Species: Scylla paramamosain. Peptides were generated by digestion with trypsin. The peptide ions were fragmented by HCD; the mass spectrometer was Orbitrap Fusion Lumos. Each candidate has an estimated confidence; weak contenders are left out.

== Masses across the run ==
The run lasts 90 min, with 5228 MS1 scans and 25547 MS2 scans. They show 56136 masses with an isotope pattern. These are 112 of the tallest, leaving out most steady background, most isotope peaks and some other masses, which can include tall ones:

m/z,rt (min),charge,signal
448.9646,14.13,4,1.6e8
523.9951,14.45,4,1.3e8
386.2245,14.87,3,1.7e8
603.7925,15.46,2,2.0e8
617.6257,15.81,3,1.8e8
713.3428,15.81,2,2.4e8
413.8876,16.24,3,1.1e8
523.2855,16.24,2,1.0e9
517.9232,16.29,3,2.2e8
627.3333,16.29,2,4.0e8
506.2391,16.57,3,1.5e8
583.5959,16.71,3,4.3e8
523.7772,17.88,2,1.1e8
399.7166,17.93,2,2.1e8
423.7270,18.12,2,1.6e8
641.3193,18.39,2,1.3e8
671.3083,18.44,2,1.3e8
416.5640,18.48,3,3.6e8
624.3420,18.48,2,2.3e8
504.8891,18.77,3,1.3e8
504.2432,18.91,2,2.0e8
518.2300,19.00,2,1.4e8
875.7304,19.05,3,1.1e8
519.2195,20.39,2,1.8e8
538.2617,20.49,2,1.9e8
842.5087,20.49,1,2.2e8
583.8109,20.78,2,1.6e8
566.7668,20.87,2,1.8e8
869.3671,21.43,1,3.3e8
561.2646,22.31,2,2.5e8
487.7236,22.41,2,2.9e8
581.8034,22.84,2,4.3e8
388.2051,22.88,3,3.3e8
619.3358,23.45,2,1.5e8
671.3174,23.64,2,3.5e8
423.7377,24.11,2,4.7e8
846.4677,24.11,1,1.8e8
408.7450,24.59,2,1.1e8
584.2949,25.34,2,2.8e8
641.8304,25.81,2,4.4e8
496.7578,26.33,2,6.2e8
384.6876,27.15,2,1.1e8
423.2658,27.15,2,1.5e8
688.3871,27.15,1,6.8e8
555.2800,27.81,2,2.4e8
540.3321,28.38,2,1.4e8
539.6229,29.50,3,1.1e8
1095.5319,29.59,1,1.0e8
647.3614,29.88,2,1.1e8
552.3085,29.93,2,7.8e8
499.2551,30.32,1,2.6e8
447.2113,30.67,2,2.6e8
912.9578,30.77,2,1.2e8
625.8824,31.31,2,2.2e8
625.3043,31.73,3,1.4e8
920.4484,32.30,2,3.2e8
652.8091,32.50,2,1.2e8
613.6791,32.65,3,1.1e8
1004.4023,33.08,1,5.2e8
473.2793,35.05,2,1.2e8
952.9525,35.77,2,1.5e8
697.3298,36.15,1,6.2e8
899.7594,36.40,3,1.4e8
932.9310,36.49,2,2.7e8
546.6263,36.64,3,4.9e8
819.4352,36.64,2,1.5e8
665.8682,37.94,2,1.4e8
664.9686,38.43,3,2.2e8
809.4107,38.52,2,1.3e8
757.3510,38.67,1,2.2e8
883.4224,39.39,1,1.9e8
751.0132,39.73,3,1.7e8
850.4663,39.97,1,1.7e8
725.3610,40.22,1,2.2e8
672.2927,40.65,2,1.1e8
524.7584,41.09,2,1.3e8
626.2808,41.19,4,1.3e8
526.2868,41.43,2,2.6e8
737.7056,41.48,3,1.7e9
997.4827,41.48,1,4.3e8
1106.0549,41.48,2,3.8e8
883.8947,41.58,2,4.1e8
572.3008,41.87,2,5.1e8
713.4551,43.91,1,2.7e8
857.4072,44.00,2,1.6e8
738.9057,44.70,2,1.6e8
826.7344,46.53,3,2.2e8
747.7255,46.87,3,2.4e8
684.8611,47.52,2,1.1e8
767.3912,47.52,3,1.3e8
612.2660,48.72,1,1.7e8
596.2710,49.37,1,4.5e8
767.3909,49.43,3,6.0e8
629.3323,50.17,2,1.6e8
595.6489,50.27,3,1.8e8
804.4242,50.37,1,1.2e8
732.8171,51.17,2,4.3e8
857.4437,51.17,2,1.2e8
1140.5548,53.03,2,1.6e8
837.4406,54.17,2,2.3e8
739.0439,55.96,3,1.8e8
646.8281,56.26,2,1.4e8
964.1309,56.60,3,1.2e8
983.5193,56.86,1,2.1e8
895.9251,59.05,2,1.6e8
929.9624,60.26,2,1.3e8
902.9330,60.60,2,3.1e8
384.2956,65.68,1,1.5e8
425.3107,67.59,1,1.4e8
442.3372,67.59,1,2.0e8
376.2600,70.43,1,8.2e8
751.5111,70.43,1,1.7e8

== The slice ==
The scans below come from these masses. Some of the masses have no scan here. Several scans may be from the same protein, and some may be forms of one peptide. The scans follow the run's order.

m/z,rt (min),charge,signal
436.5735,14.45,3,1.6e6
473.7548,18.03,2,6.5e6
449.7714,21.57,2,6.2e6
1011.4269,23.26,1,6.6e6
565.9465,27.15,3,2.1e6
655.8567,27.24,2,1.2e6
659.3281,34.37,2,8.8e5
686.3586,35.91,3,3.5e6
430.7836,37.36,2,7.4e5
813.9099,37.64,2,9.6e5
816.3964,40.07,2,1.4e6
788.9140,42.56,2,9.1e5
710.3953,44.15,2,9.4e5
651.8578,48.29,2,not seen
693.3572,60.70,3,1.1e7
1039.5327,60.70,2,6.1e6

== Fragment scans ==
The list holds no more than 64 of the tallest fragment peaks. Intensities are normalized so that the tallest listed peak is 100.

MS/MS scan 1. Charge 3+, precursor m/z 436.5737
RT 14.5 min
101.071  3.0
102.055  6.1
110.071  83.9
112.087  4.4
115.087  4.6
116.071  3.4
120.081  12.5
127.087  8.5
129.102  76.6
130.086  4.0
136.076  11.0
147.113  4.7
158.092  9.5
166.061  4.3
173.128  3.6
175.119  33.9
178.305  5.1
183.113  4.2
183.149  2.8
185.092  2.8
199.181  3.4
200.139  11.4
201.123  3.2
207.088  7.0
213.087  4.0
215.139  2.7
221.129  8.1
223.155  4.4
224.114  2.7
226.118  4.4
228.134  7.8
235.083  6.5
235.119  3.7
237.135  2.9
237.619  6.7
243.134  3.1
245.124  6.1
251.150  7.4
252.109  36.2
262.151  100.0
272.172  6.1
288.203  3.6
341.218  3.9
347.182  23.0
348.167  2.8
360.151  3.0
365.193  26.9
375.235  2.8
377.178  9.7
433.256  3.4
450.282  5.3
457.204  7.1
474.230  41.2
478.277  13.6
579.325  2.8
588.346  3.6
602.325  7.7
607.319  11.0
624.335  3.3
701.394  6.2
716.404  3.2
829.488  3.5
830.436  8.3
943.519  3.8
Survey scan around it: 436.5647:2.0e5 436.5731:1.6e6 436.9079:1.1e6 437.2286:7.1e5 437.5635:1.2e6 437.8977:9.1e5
Proposed peptides:
1. HNLIEVKPDSR	almost certain
Source protein: Sulfide:quinone oxidoreductase, mitochondrial (O3P69_016764, A0AAW0T2D9)
Identified fragments: y2 (262.151); immonium H (110.071); y4 (474.230); b2 (252.109); y1 (175.119); b3 (365.193); b3-18 (347.182); b4 (478.277); int NL-28 (200.139); b5 (607.319); y3 (377.178); y1-17 (158.092); y7 (830.436); int NL (228.134); y5 (602.325); y4-17 (457.204); y4(2+) (237.619); b2-17 (235.083); y6 (701.394); immonium E (102.055); y2-17 (245.124); a4 (450.282); immonium R-17 (112.087); int PD (213.087); int NLI (341.218); y8 (943.519); int IE (243.134); y3-17 (360.151); b3-17 (348.167); a5 (579.325); int PD-28 (185.092); int IE-28 (215.139); a2 (224.114)

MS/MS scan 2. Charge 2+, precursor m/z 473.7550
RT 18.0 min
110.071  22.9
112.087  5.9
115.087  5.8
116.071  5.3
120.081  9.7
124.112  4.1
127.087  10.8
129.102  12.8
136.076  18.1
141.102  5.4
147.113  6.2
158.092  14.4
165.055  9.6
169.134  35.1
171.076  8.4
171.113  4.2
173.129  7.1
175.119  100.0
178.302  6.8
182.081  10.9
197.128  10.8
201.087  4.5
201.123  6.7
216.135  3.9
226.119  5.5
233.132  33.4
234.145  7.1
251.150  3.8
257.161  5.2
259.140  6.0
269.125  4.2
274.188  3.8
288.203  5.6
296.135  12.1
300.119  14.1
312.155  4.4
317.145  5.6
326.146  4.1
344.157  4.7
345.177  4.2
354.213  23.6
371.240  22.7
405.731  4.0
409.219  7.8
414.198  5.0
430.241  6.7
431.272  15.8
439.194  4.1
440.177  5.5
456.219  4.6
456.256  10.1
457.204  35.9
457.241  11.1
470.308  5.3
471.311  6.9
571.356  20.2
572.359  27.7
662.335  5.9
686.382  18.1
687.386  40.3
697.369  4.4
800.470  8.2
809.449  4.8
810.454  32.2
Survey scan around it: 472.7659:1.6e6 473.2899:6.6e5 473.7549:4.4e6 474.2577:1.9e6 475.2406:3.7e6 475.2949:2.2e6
Proposed peptides:
1. M(ox)IDTVPVR	almost certain
Source protein: Dumpy (O3P69_017261, A0AAW0TUY6)
Identified fragments: y1 (175.119); a2 (233.132); y3-17 (354.213); y3 (371.240); y5 (571.356); y6 (686.382); y1-17 (158.092); b2-64 (197.128); immonium R-17 (112.087); y4 (470.308); y2-17 (257.161); b3-64 (312.155); y2 (274.188)

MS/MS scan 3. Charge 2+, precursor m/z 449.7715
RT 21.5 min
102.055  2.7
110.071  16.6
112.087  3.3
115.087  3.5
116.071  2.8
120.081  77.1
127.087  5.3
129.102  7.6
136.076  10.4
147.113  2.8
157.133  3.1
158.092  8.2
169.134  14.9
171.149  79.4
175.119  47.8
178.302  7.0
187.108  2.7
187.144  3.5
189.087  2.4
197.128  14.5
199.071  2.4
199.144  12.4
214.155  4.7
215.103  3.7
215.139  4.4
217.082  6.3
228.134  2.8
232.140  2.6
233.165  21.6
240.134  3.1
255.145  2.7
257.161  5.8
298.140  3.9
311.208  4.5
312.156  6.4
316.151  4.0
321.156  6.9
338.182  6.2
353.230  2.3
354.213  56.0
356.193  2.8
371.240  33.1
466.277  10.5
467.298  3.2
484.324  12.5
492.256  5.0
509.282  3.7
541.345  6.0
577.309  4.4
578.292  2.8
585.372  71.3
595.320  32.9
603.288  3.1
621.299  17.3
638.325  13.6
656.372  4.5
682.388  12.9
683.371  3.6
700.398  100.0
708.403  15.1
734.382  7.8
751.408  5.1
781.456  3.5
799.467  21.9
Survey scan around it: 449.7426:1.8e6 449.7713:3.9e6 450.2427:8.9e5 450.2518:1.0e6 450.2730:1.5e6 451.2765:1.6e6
Proposed peptides:
1. VVDTLPVR	almost certain
Source protein: Dumpy (O3P69_017261, A0AAW0TUY6)
Identified fragments: y6 (700.398); a2 (171.149); y5 (585.372); y3-17 (354.213); y1 (175.119); y3 (371.240); y7 (799.467); int PV-28 (169.134); int PV (197.128); y6-18 (682.388); y4 (484.324); b2 (199.144); y1-17 (158.092); int DT (217.082); y2-17 (257.161); int TL (215.139); int VDT (316.151); int VDT-18 (298.140); int VD (215.103); y6-17 (683.371); int TL-28 (187.144); y7-18 (781.456); immonium R-17 (112.087); y4-17 (467.298); int VD-28 (187.108); int DT-28 (189.087); int DT-18 (199.071); y3-18 (353.230)

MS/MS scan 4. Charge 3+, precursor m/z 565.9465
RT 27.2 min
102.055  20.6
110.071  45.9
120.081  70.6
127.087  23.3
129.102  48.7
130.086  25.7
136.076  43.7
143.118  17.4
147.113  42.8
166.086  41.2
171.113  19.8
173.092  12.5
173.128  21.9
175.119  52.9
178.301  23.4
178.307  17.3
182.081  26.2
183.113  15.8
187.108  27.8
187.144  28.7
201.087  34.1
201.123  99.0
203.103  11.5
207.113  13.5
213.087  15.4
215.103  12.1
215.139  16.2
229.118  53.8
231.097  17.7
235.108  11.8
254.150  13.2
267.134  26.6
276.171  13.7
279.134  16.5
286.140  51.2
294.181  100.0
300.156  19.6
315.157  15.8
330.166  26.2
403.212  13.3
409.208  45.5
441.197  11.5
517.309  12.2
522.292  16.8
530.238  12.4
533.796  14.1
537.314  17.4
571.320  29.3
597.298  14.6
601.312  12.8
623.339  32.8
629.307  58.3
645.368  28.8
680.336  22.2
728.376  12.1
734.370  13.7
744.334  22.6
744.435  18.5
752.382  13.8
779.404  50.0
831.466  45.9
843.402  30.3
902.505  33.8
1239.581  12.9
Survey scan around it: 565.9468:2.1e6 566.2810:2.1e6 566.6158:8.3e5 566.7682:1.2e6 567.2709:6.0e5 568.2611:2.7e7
Proposed peptides:
1. VM(ox)RPEVDTETIDFK	almost certain
Source protein: Dumpy (O3P69_017261, A0AAW0TUY6)
Identified fragments: y2 (294.181); immonium F (120.081); b5 (629.307); b7-64 (779.404); y1-18 (129.102); y3 (409.208); y1 (147.113); y5 (623.339); b7 (843.402); int TID (330.166); y1-17 (130.086); immonium E (102.055); y4 (522.292); b5(2+) (315.157); b2-64 (183.113); y6 (752.382); y2-18 (276.171); y6-18 (734.370); b3 (403.212); a5 (601.312); int M(ox)RPE (530.238); b6 (728.376); int PEVD (441.197)
Likely interfering peptide: DLASVQTLQR (2+, m/z 565.81): y1 (175.119); b2 (229.118); b3 (300.156); y4 (517.309); y5 (645.368); y6 (744.435); y7 (831.466); y8 (902.505)

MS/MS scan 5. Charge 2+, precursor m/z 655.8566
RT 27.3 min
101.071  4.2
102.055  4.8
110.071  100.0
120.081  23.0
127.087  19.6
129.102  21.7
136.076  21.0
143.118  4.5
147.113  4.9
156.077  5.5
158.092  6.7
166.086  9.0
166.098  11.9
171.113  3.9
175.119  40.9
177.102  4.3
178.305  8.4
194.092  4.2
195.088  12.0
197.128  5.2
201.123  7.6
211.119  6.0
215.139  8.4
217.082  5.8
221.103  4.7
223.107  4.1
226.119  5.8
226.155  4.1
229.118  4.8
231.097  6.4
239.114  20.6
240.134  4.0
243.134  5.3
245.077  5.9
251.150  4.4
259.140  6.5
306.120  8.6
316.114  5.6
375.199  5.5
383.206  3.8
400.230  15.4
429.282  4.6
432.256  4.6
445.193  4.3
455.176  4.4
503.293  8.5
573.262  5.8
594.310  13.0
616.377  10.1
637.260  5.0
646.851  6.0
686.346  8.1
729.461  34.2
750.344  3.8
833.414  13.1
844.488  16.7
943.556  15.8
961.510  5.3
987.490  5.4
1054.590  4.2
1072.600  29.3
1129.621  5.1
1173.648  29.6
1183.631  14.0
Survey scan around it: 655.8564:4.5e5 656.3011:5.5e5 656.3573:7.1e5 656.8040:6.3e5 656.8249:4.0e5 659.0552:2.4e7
Proposed peptides:
1. HTEVDIIAGVTR	almost certain
Source protein: Carboxylic ester hydrolase (A0A3Q7ZZH0)
Identified fragments: immonium H (110.071); y1 (175.119); y7 (729.461); y11 (1173.648); y10 (1072.600); b2 (239.114); y8 (844.488); y9 (943.556); y6 (616.377); y5 (503.293); int VT (201.123); y1-17 (158.092); y2-17 (259.140); int TE (231.097); a2 (211.119); prec-18(2+) (646.851); immonium E (102.055); int EV (229.118); b2-18 (221.103); y4 (432.256); int TEVD (445.193); y10-18 (1054.590)

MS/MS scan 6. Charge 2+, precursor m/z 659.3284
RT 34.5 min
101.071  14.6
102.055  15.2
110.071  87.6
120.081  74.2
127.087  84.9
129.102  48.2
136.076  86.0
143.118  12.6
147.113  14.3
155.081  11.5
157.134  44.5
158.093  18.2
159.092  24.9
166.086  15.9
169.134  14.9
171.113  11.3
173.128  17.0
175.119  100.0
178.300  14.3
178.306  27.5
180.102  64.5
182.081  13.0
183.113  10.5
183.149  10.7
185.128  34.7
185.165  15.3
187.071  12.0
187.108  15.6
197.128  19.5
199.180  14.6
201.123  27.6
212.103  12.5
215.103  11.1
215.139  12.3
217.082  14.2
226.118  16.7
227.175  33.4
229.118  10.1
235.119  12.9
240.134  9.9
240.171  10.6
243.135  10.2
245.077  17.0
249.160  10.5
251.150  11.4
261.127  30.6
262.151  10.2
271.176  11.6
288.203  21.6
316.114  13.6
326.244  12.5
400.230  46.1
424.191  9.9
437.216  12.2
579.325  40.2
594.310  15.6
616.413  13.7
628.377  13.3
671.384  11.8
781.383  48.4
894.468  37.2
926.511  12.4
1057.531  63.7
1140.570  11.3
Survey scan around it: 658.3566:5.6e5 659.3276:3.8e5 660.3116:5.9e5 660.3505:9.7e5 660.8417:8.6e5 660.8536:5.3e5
Proposed peptides:
1. IM(ox)YISDQYLR	almost certain
Source protein: Sulfide:quinone oxidoreductase, mitochondrial (O3P69_016764, A0AAW0T2D9)
Identified fragments: y1 (175.119); immonium Y (136.076); y8 (1057.531); y6 (781.383); y4 (579.325); y7 (894.468); b2 (261.127); y2 (288.203); b2-64 (197.128); y1-17 (158.093); immonium Q (101.071); y2-17 (271.176); y9-64 (1140.570); b3 (424.191)

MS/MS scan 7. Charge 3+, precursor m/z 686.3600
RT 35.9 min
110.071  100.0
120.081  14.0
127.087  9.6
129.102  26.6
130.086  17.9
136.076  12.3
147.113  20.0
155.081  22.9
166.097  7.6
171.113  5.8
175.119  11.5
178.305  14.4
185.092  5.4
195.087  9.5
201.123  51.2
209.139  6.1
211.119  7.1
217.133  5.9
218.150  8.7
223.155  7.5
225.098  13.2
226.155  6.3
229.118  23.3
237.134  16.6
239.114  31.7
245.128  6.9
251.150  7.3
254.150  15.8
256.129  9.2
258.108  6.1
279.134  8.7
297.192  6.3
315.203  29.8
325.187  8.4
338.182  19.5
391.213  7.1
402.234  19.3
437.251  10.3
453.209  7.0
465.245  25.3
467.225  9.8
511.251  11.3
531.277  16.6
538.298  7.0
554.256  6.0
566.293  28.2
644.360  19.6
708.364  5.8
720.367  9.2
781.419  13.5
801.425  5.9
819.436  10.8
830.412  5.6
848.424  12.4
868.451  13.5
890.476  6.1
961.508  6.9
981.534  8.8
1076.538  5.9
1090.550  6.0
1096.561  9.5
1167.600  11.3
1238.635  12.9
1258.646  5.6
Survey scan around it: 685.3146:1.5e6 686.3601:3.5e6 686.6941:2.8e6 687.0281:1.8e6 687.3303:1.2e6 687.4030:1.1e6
Proposed peptides:
1. DIVHTPGVAADLSHIESPAK	almost certain
Source protein: Malate dehydrogenase, mitochondrial (O3P69_005965, A0AAW0U470)
Identified fragments: immonium H (110.071); a2 (201.123); int HT (239.114); y3 (315.203); b5 (566.293); y1-18 (129.102); b4 (465.245); b2 (229.118); int PG (155.081); y1 (147.113); y6 (644.360); int VHT (338.182); y4 (402.234); y1-17 (130.086); int VH (237.134); y5 (531.277); int PGV (254.150); y7 (781.419); y8 (868.451); int SH (225.098); y12 (1238.635); y11 (1167.600); int PGVAAD (511.251); b8 (819.436); a4 (437.251); int SHIE (467.225); int PG-28 (127.087); y10 (1096.561); int TPG (256.129); b7 (720.367); y9 (981.534); y2 (218.150); int PGVA (325.187); int HI-28 (223.155); int HI (251.150); y7(2+) (391.213); int HT-28 (211.119); a5 (538.298); int DLSH (453.209); b10 (961.508); y3-18 (297.192); b9 (890.476); int VH-28 (209.139); int AAD (258.108); b11 (1076.538); b8-18 (801.425); int VA (171.113); b13-18 (1258.646); int SP (185.092)

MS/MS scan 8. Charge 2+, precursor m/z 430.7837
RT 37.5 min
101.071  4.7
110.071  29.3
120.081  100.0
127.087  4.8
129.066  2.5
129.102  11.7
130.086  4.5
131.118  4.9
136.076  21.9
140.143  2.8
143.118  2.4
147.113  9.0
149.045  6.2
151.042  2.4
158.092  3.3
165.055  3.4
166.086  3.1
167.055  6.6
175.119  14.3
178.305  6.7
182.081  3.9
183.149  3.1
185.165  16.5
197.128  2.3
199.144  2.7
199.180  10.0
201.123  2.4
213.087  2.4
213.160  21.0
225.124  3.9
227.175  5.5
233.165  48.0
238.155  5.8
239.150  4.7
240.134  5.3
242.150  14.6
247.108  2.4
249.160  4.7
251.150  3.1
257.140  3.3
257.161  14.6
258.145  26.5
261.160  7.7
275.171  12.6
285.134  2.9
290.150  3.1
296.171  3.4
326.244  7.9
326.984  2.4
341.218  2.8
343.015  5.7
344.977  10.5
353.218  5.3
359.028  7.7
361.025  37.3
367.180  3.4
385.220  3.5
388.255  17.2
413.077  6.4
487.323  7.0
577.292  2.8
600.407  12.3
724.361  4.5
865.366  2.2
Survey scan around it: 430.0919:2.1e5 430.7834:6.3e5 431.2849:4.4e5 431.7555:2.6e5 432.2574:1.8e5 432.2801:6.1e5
Proposed peptides:
1. FILVLQK	almost certain
Source protein: Dumpy (O3P69_017261, A0AAW0TUY6)
Identified fragments: immonium F (120.081); a2 (233.165); y2-17 (258.145); y3 (388.255); y2-18 (257.161); y2 (275.171); y5 (600.407); y1-18 (129.102); y1 (147.113); int ILV (326.244); b2 (261.160); y4 (487.323); immonium Q (101.071); y1-17 (130.086); int VLQ (341.218)

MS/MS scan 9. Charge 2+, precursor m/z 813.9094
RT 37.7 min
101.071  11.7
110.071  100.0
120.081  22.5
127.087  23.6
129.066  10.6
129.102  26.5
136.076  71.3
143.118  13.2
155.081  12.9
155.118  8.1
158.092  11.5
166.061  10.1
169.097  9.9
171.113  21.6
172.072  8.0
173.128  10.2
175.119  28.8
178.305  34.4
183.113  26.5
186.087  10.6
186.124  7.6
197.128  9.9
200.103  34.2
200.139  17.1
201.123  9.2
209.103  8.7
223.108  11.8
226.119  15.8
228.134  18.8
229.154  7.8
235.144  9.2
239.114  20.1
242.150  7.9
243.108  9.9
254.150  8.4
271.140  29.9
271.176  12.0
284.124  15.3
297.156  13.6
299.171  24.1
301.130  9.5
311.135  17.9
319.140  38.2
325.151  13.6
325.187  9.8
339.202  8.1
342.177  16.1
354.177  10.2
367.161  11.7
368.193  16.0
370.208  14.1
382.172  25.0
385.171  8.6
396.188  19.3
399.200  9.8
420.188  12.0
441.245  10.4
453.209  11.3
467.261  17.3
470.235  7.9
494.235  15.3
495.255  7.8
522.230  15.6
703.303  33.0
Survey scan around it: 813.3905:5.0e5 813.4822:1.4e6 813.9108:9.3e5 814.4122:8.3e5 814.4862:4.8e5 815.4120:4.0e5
Proposed peptides:
1. LGAGNVAVIEPADTHY	more likely than not
Source protein: Sulfide:quinone oxidoreductase, mitochondrial (O3P69_016764, A0AAW0T2D9), if the peptide is right
Identified fragments: immonium H (110.071); immonium Y (136.076); y2 (319.140); y6 (703.303); int GNV (271.140); b4 (299.171); b2 (171.113); b5-17 (396.188); int AGNV (342.177); int PADTH (522.230); int PAD (284.124); a2 (143.118); y3 (420.188); a4 (271.176); int GAG (186.087); int AGN (243.108); y2-18 (301.130); int PADT (385.171); b3 (242.150); b6-17 (495.255)

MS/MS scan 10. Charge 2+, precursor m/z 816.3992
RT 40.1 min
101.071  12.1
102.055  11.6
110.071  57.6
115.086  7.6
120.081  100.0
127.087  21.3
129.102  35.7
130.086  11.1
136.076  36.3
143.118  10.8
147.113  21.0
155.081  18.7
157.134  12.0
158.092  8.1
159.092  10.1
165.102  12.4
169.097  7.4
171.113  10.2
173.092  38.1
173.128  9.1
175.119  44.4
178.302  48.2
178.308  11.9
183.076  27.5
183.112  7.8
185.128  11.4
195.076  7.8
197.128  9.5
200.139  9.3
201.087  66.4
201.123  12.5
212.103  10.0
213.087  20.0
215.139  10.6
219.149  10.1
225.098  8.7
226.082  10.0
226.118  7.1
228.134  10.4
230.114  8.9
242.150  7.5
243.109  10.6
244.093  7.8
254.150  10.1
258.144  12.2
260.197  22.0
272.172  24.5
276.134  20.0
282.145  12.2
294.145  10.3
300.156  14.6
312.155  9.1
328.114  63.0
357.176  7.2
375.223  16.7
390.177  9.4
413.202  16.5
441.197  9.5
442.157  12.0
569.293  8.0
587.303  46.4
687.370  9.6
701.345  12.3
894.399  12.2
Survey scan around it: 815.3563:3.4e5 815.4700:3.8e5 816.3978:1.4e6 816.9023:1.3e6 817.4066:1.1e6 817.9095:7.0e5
Proposed peptides:
1. EAVFQNLENPDDLK	almost certain
Source protein: Sulfide:quinone oxidoreductase, mitochondrial (O3P69_016764, A0AAW0T2D9)
Identified fragments: immonium F (120.081); b2 (201.087); int PDD (328.114); y5 (587.303); a2 (173.092); y1-18 (129.102); b2-18 (183.076); y2 (260.197); y1 (147.113); y3 (375.223); b3 (300.156); y6 (701.345); b3-18 (282.145); immonium Q (101.071); int NPDD (442.157); a1 (102.055); y1-17 (130.086); int PDDL (441.197); int FQN (390.177); y5-18 (569.293); int NLE (357.176)

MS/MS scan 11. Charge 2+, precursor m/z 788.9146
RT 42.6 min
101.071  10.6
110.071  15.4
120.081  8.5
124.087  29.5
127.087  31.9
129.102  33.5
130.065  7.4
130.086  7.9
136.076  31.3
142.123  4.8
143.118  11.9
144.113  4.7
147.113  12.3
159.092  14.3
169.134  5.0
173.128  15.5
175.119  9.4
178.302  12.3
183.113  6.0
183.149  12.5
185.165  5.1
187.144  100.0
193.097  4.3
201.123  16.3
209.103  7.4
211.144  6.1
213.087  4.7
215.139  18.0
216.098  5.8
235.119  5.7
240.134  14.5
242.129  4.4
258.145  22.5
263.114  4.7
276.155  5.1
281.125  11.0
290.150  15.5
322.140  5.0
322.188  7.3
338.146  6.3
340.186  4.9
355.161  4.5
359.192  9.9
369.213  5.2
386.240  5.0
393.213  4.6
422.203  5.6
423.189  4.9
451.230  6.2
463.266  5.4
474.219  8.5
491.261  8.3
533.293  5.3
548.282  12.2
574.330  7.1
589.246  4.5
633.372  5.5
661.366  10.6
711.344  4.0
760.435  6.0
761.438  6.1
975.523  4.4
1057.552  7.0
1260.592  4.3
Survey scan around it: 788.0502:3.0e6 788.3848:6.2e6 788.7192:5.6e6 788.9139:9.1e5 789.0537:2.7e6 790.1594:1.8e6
Proposed peptides:
1. VTGYVGPEQLADSLK	highly likely
Source protein: Malate dehydrogenase, mitochondrial (O3P69_005965, A0AAW0U470)
Identified fragments: y1-18 (129.102); immonium Y (136.076); b3 (258.145); b2 (201.123); a2 (173.128); b3-18 (240.134); y1 (147.113); immonium Q (101.071); y1-17 (130.086); y10 (1057.552); b2-18 (183.113); y5 (533.293)

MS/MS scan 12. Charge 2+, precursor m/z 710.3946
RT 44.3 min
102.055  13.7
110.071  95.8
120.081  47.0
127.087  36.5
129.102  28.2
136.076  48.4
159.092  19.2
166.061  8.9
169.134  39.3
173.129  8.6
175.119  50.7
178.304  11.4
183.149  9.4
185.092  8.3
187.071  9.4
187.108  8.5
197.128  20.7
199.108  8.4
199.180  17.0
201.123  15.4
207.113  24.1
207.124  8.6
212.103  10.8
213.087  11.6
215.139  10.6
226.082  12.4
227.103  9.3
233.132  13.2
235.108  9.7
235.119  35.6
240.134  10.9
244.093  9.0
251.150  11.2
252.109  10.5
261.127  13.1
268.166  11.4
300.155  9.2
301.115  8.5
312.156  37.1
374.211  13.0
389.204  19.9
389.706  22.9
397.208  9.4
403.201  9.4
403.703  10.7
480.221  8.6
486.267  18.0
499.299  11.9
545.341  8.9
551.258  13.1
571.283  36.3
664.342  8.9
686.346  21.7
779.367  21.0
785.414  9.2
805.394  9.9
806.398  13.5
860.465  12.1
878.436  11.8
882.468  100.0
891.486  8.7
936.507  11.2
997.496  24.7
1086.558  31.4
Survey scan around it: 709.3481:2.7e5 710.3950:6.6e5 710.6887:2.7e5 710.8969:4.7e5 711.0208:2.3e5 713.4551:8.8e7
Proposed peptides:
1. LLPVDPVAEVPDR	almost certain
Source protein: Dumpy (O3P69_017261, A0AAW0TUY6)
Identified fragments: y8 (882.468); y1 (175.119); y9 (997.496); y6 (686.346); y4 (486.267); a2 (199.180); immonium E (102.055); y7 (785.414)

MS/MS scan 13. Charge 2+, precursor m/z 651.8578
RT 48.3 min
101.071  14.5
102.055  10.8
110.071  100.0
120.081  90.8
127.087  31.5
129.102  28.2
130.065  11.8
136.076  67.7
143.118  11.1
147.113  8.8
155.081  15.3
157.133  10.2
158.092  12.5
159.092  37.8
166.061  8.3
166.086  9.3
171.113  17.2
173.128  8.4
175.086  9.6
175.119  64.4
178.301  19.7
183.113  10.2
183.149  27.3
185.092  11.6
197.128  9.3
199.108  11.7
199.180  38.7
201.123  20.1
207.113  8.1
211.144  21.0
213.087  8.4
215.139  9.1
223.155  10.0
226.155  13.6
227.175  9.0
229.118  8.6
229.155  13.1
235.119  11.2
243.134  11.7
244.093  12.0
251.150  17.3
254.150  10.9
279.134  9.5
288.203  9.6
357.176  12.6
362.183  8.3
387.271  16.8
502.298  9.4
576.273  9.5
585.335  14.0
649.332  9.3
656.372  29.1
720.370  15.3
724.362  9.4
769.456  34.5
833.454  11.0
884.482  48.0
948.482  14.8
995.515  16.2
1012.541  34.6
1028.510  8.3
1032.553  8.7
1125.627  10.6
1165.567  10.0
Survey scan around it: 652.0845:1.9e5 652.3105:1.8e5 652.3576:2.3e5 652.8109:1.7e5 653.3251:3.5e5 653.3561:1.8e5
Proposed peptides:
1. ILQDLAM(ox)DVLR	almost certain
Source protein: Coatomer subunit beta (O3P69_002184, A0AAW0V761)
Identified fragments: y1 (175.119); y8-64 (884.482); a2 (199.180); y9-64 (1012.541); y7-64 (769.456); y6-64 (656.372); y3 (387.271); y6 (720.370); y8 (948.482); immonium Q (101.071); y5-64 (585.335); y1-17 (158.092); y7 (833.454); y10-64 (1125.627); y2 (288.203); y4 (502.298); y5 (649.332); b2 (227.175)

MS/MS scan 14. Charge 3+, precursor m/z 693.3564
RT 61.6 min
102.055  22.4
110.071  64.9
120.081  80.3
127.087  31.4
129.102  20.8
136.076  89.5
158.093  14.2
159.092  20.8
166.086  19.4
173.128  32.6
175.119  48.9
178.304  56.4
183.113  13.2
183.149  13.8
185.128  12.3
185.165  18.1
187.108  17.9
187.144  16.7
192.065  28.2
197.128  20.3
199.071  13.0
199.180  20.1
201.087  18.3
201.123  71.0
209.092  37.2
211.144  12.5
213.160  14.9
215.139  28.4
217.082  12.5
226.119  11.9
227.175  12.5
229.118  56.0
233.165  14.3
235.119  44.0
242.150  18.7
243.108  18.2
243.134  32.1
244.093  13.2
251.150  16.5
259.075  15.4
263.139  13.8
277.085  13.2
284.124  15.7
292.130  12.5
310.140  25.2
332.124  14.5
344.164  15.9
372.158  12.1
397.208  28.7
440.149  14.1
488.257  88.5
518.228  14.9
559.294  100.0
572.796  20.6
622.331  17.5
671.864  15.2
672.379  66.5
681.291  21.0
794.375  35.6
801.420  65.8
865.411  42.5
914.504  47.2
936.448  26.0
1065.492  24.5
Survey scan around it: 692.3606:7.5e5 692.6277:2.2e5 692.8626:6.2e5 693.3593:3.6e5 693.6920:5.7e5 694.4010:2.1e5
Proposed peptides:
1. AAVM(ox)EYLAAEVLELAGNAAR	almost certain
Source protein: Histone H2A (O3P69_012350, A0AAW0SD18)
Identified fragments: y6 (559.294); immonium Y (136.076); y5 (488.257); y7 (672.379); y8 (801.420); y1 (175.119); y9 (914.504); b8 (865.411); b7 (794.375); b9 (936.448); b10 (1065.492); immonium E (102.055); b6 (681.291); b3 (242.150); int AGN (243.108); b5 (518.228); y1-17 (158.093); int M(ox)EY (440.149)

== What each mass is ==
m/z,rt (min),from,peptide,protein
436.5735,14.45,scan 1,HNLIEVKPDSR,"Sulfide:quinone oxidoreductase, mitochondrial (A0AAW0T2D9)"
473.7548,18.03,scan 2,M(ox)IDTVPVR,Dumpy (A0AAW0TUY6)
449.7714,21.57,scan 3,VVDTLPVR,Dumpy (A0AAW0TUY6)
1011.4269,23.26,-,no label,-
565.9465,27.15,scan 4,VM(ox)RPEVDTETIDFK,Dumpy (A0AAW0TUY6)
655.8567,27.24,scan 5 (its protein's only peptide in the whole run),HTEVDIIAGVTR,Carboxylic ester hydrolase (A0A3Q7ZZH0) (rests on one peptide)
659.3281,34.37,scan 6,IM(ox)YISDQYLR,"Sulfide:quinone oxidoreductase, mitochondrial (A0AAW0T2D9)"
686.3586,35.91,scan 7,DIVHTPGVAADLSHIESPAK,"Malate dehydrogenase, mitochondrial (A0AAW0U470)"
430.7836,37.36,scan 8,FILVLQK,Dumpy (A0AAW0TUY6)
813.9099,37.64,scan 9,LGAGNVAVIEPADTHY (uncertain),"Sulfide:quinone oxidoreductase, mitochondrial (A0AAW0T2D9), if the peptide is right"
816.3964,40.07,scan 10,EAVFQNLENPDDLK,"Sulfide:quinone oxidoreductase, mitochondrial (A0AAW0T2D9)"
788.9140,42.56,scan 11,VTGYVGPEQLADSLK,"Malate dehydrogenase, mitochondrial (A0AAW0U470)"
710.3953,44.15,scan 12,LLPVDPVAEVPDR,Dumpy (A0AAW0TUY6)
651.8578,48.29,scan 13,ILQDLAM(ox)DVLR,Coatomer subunit beta (A0AAW0V761)
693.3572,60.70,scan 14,AAVM(ox)EYLAAEVLELAGNAAR,Histone H2A (A0AAW0SD18)
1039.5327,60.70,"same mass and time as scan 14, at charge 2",AAVM(ox)EYLAAEVLELAGNAAR,Histone H2A (A0AAW0SD18)

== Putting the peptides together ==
- Scans 1, 6 and 10: 3 peptides of Sulfide:quinone oxidoreductase, mitochondrial (O3P69_016764, A0AAW0T2D9). These scans cover residues 226-235 and 279-303 of its 469 residues. Scan 9 may belong here too.
- Scans 2, 3, 4, 8 and 12: 5 peptides of Dumpy (O3P69_017261, A0AAW0TUY6). These scans cover residues 4465-4477, 6952-6959, 7173-7180, 7402-7415 and 7432-7438 of its 7672 residues.
- Scans 7 and 11: 2 peptides of Malate dehydrogenase, mitochondrial (O3P69_005965, A0AAW0U470). These scans cover residues 60-94 of its 412 residues.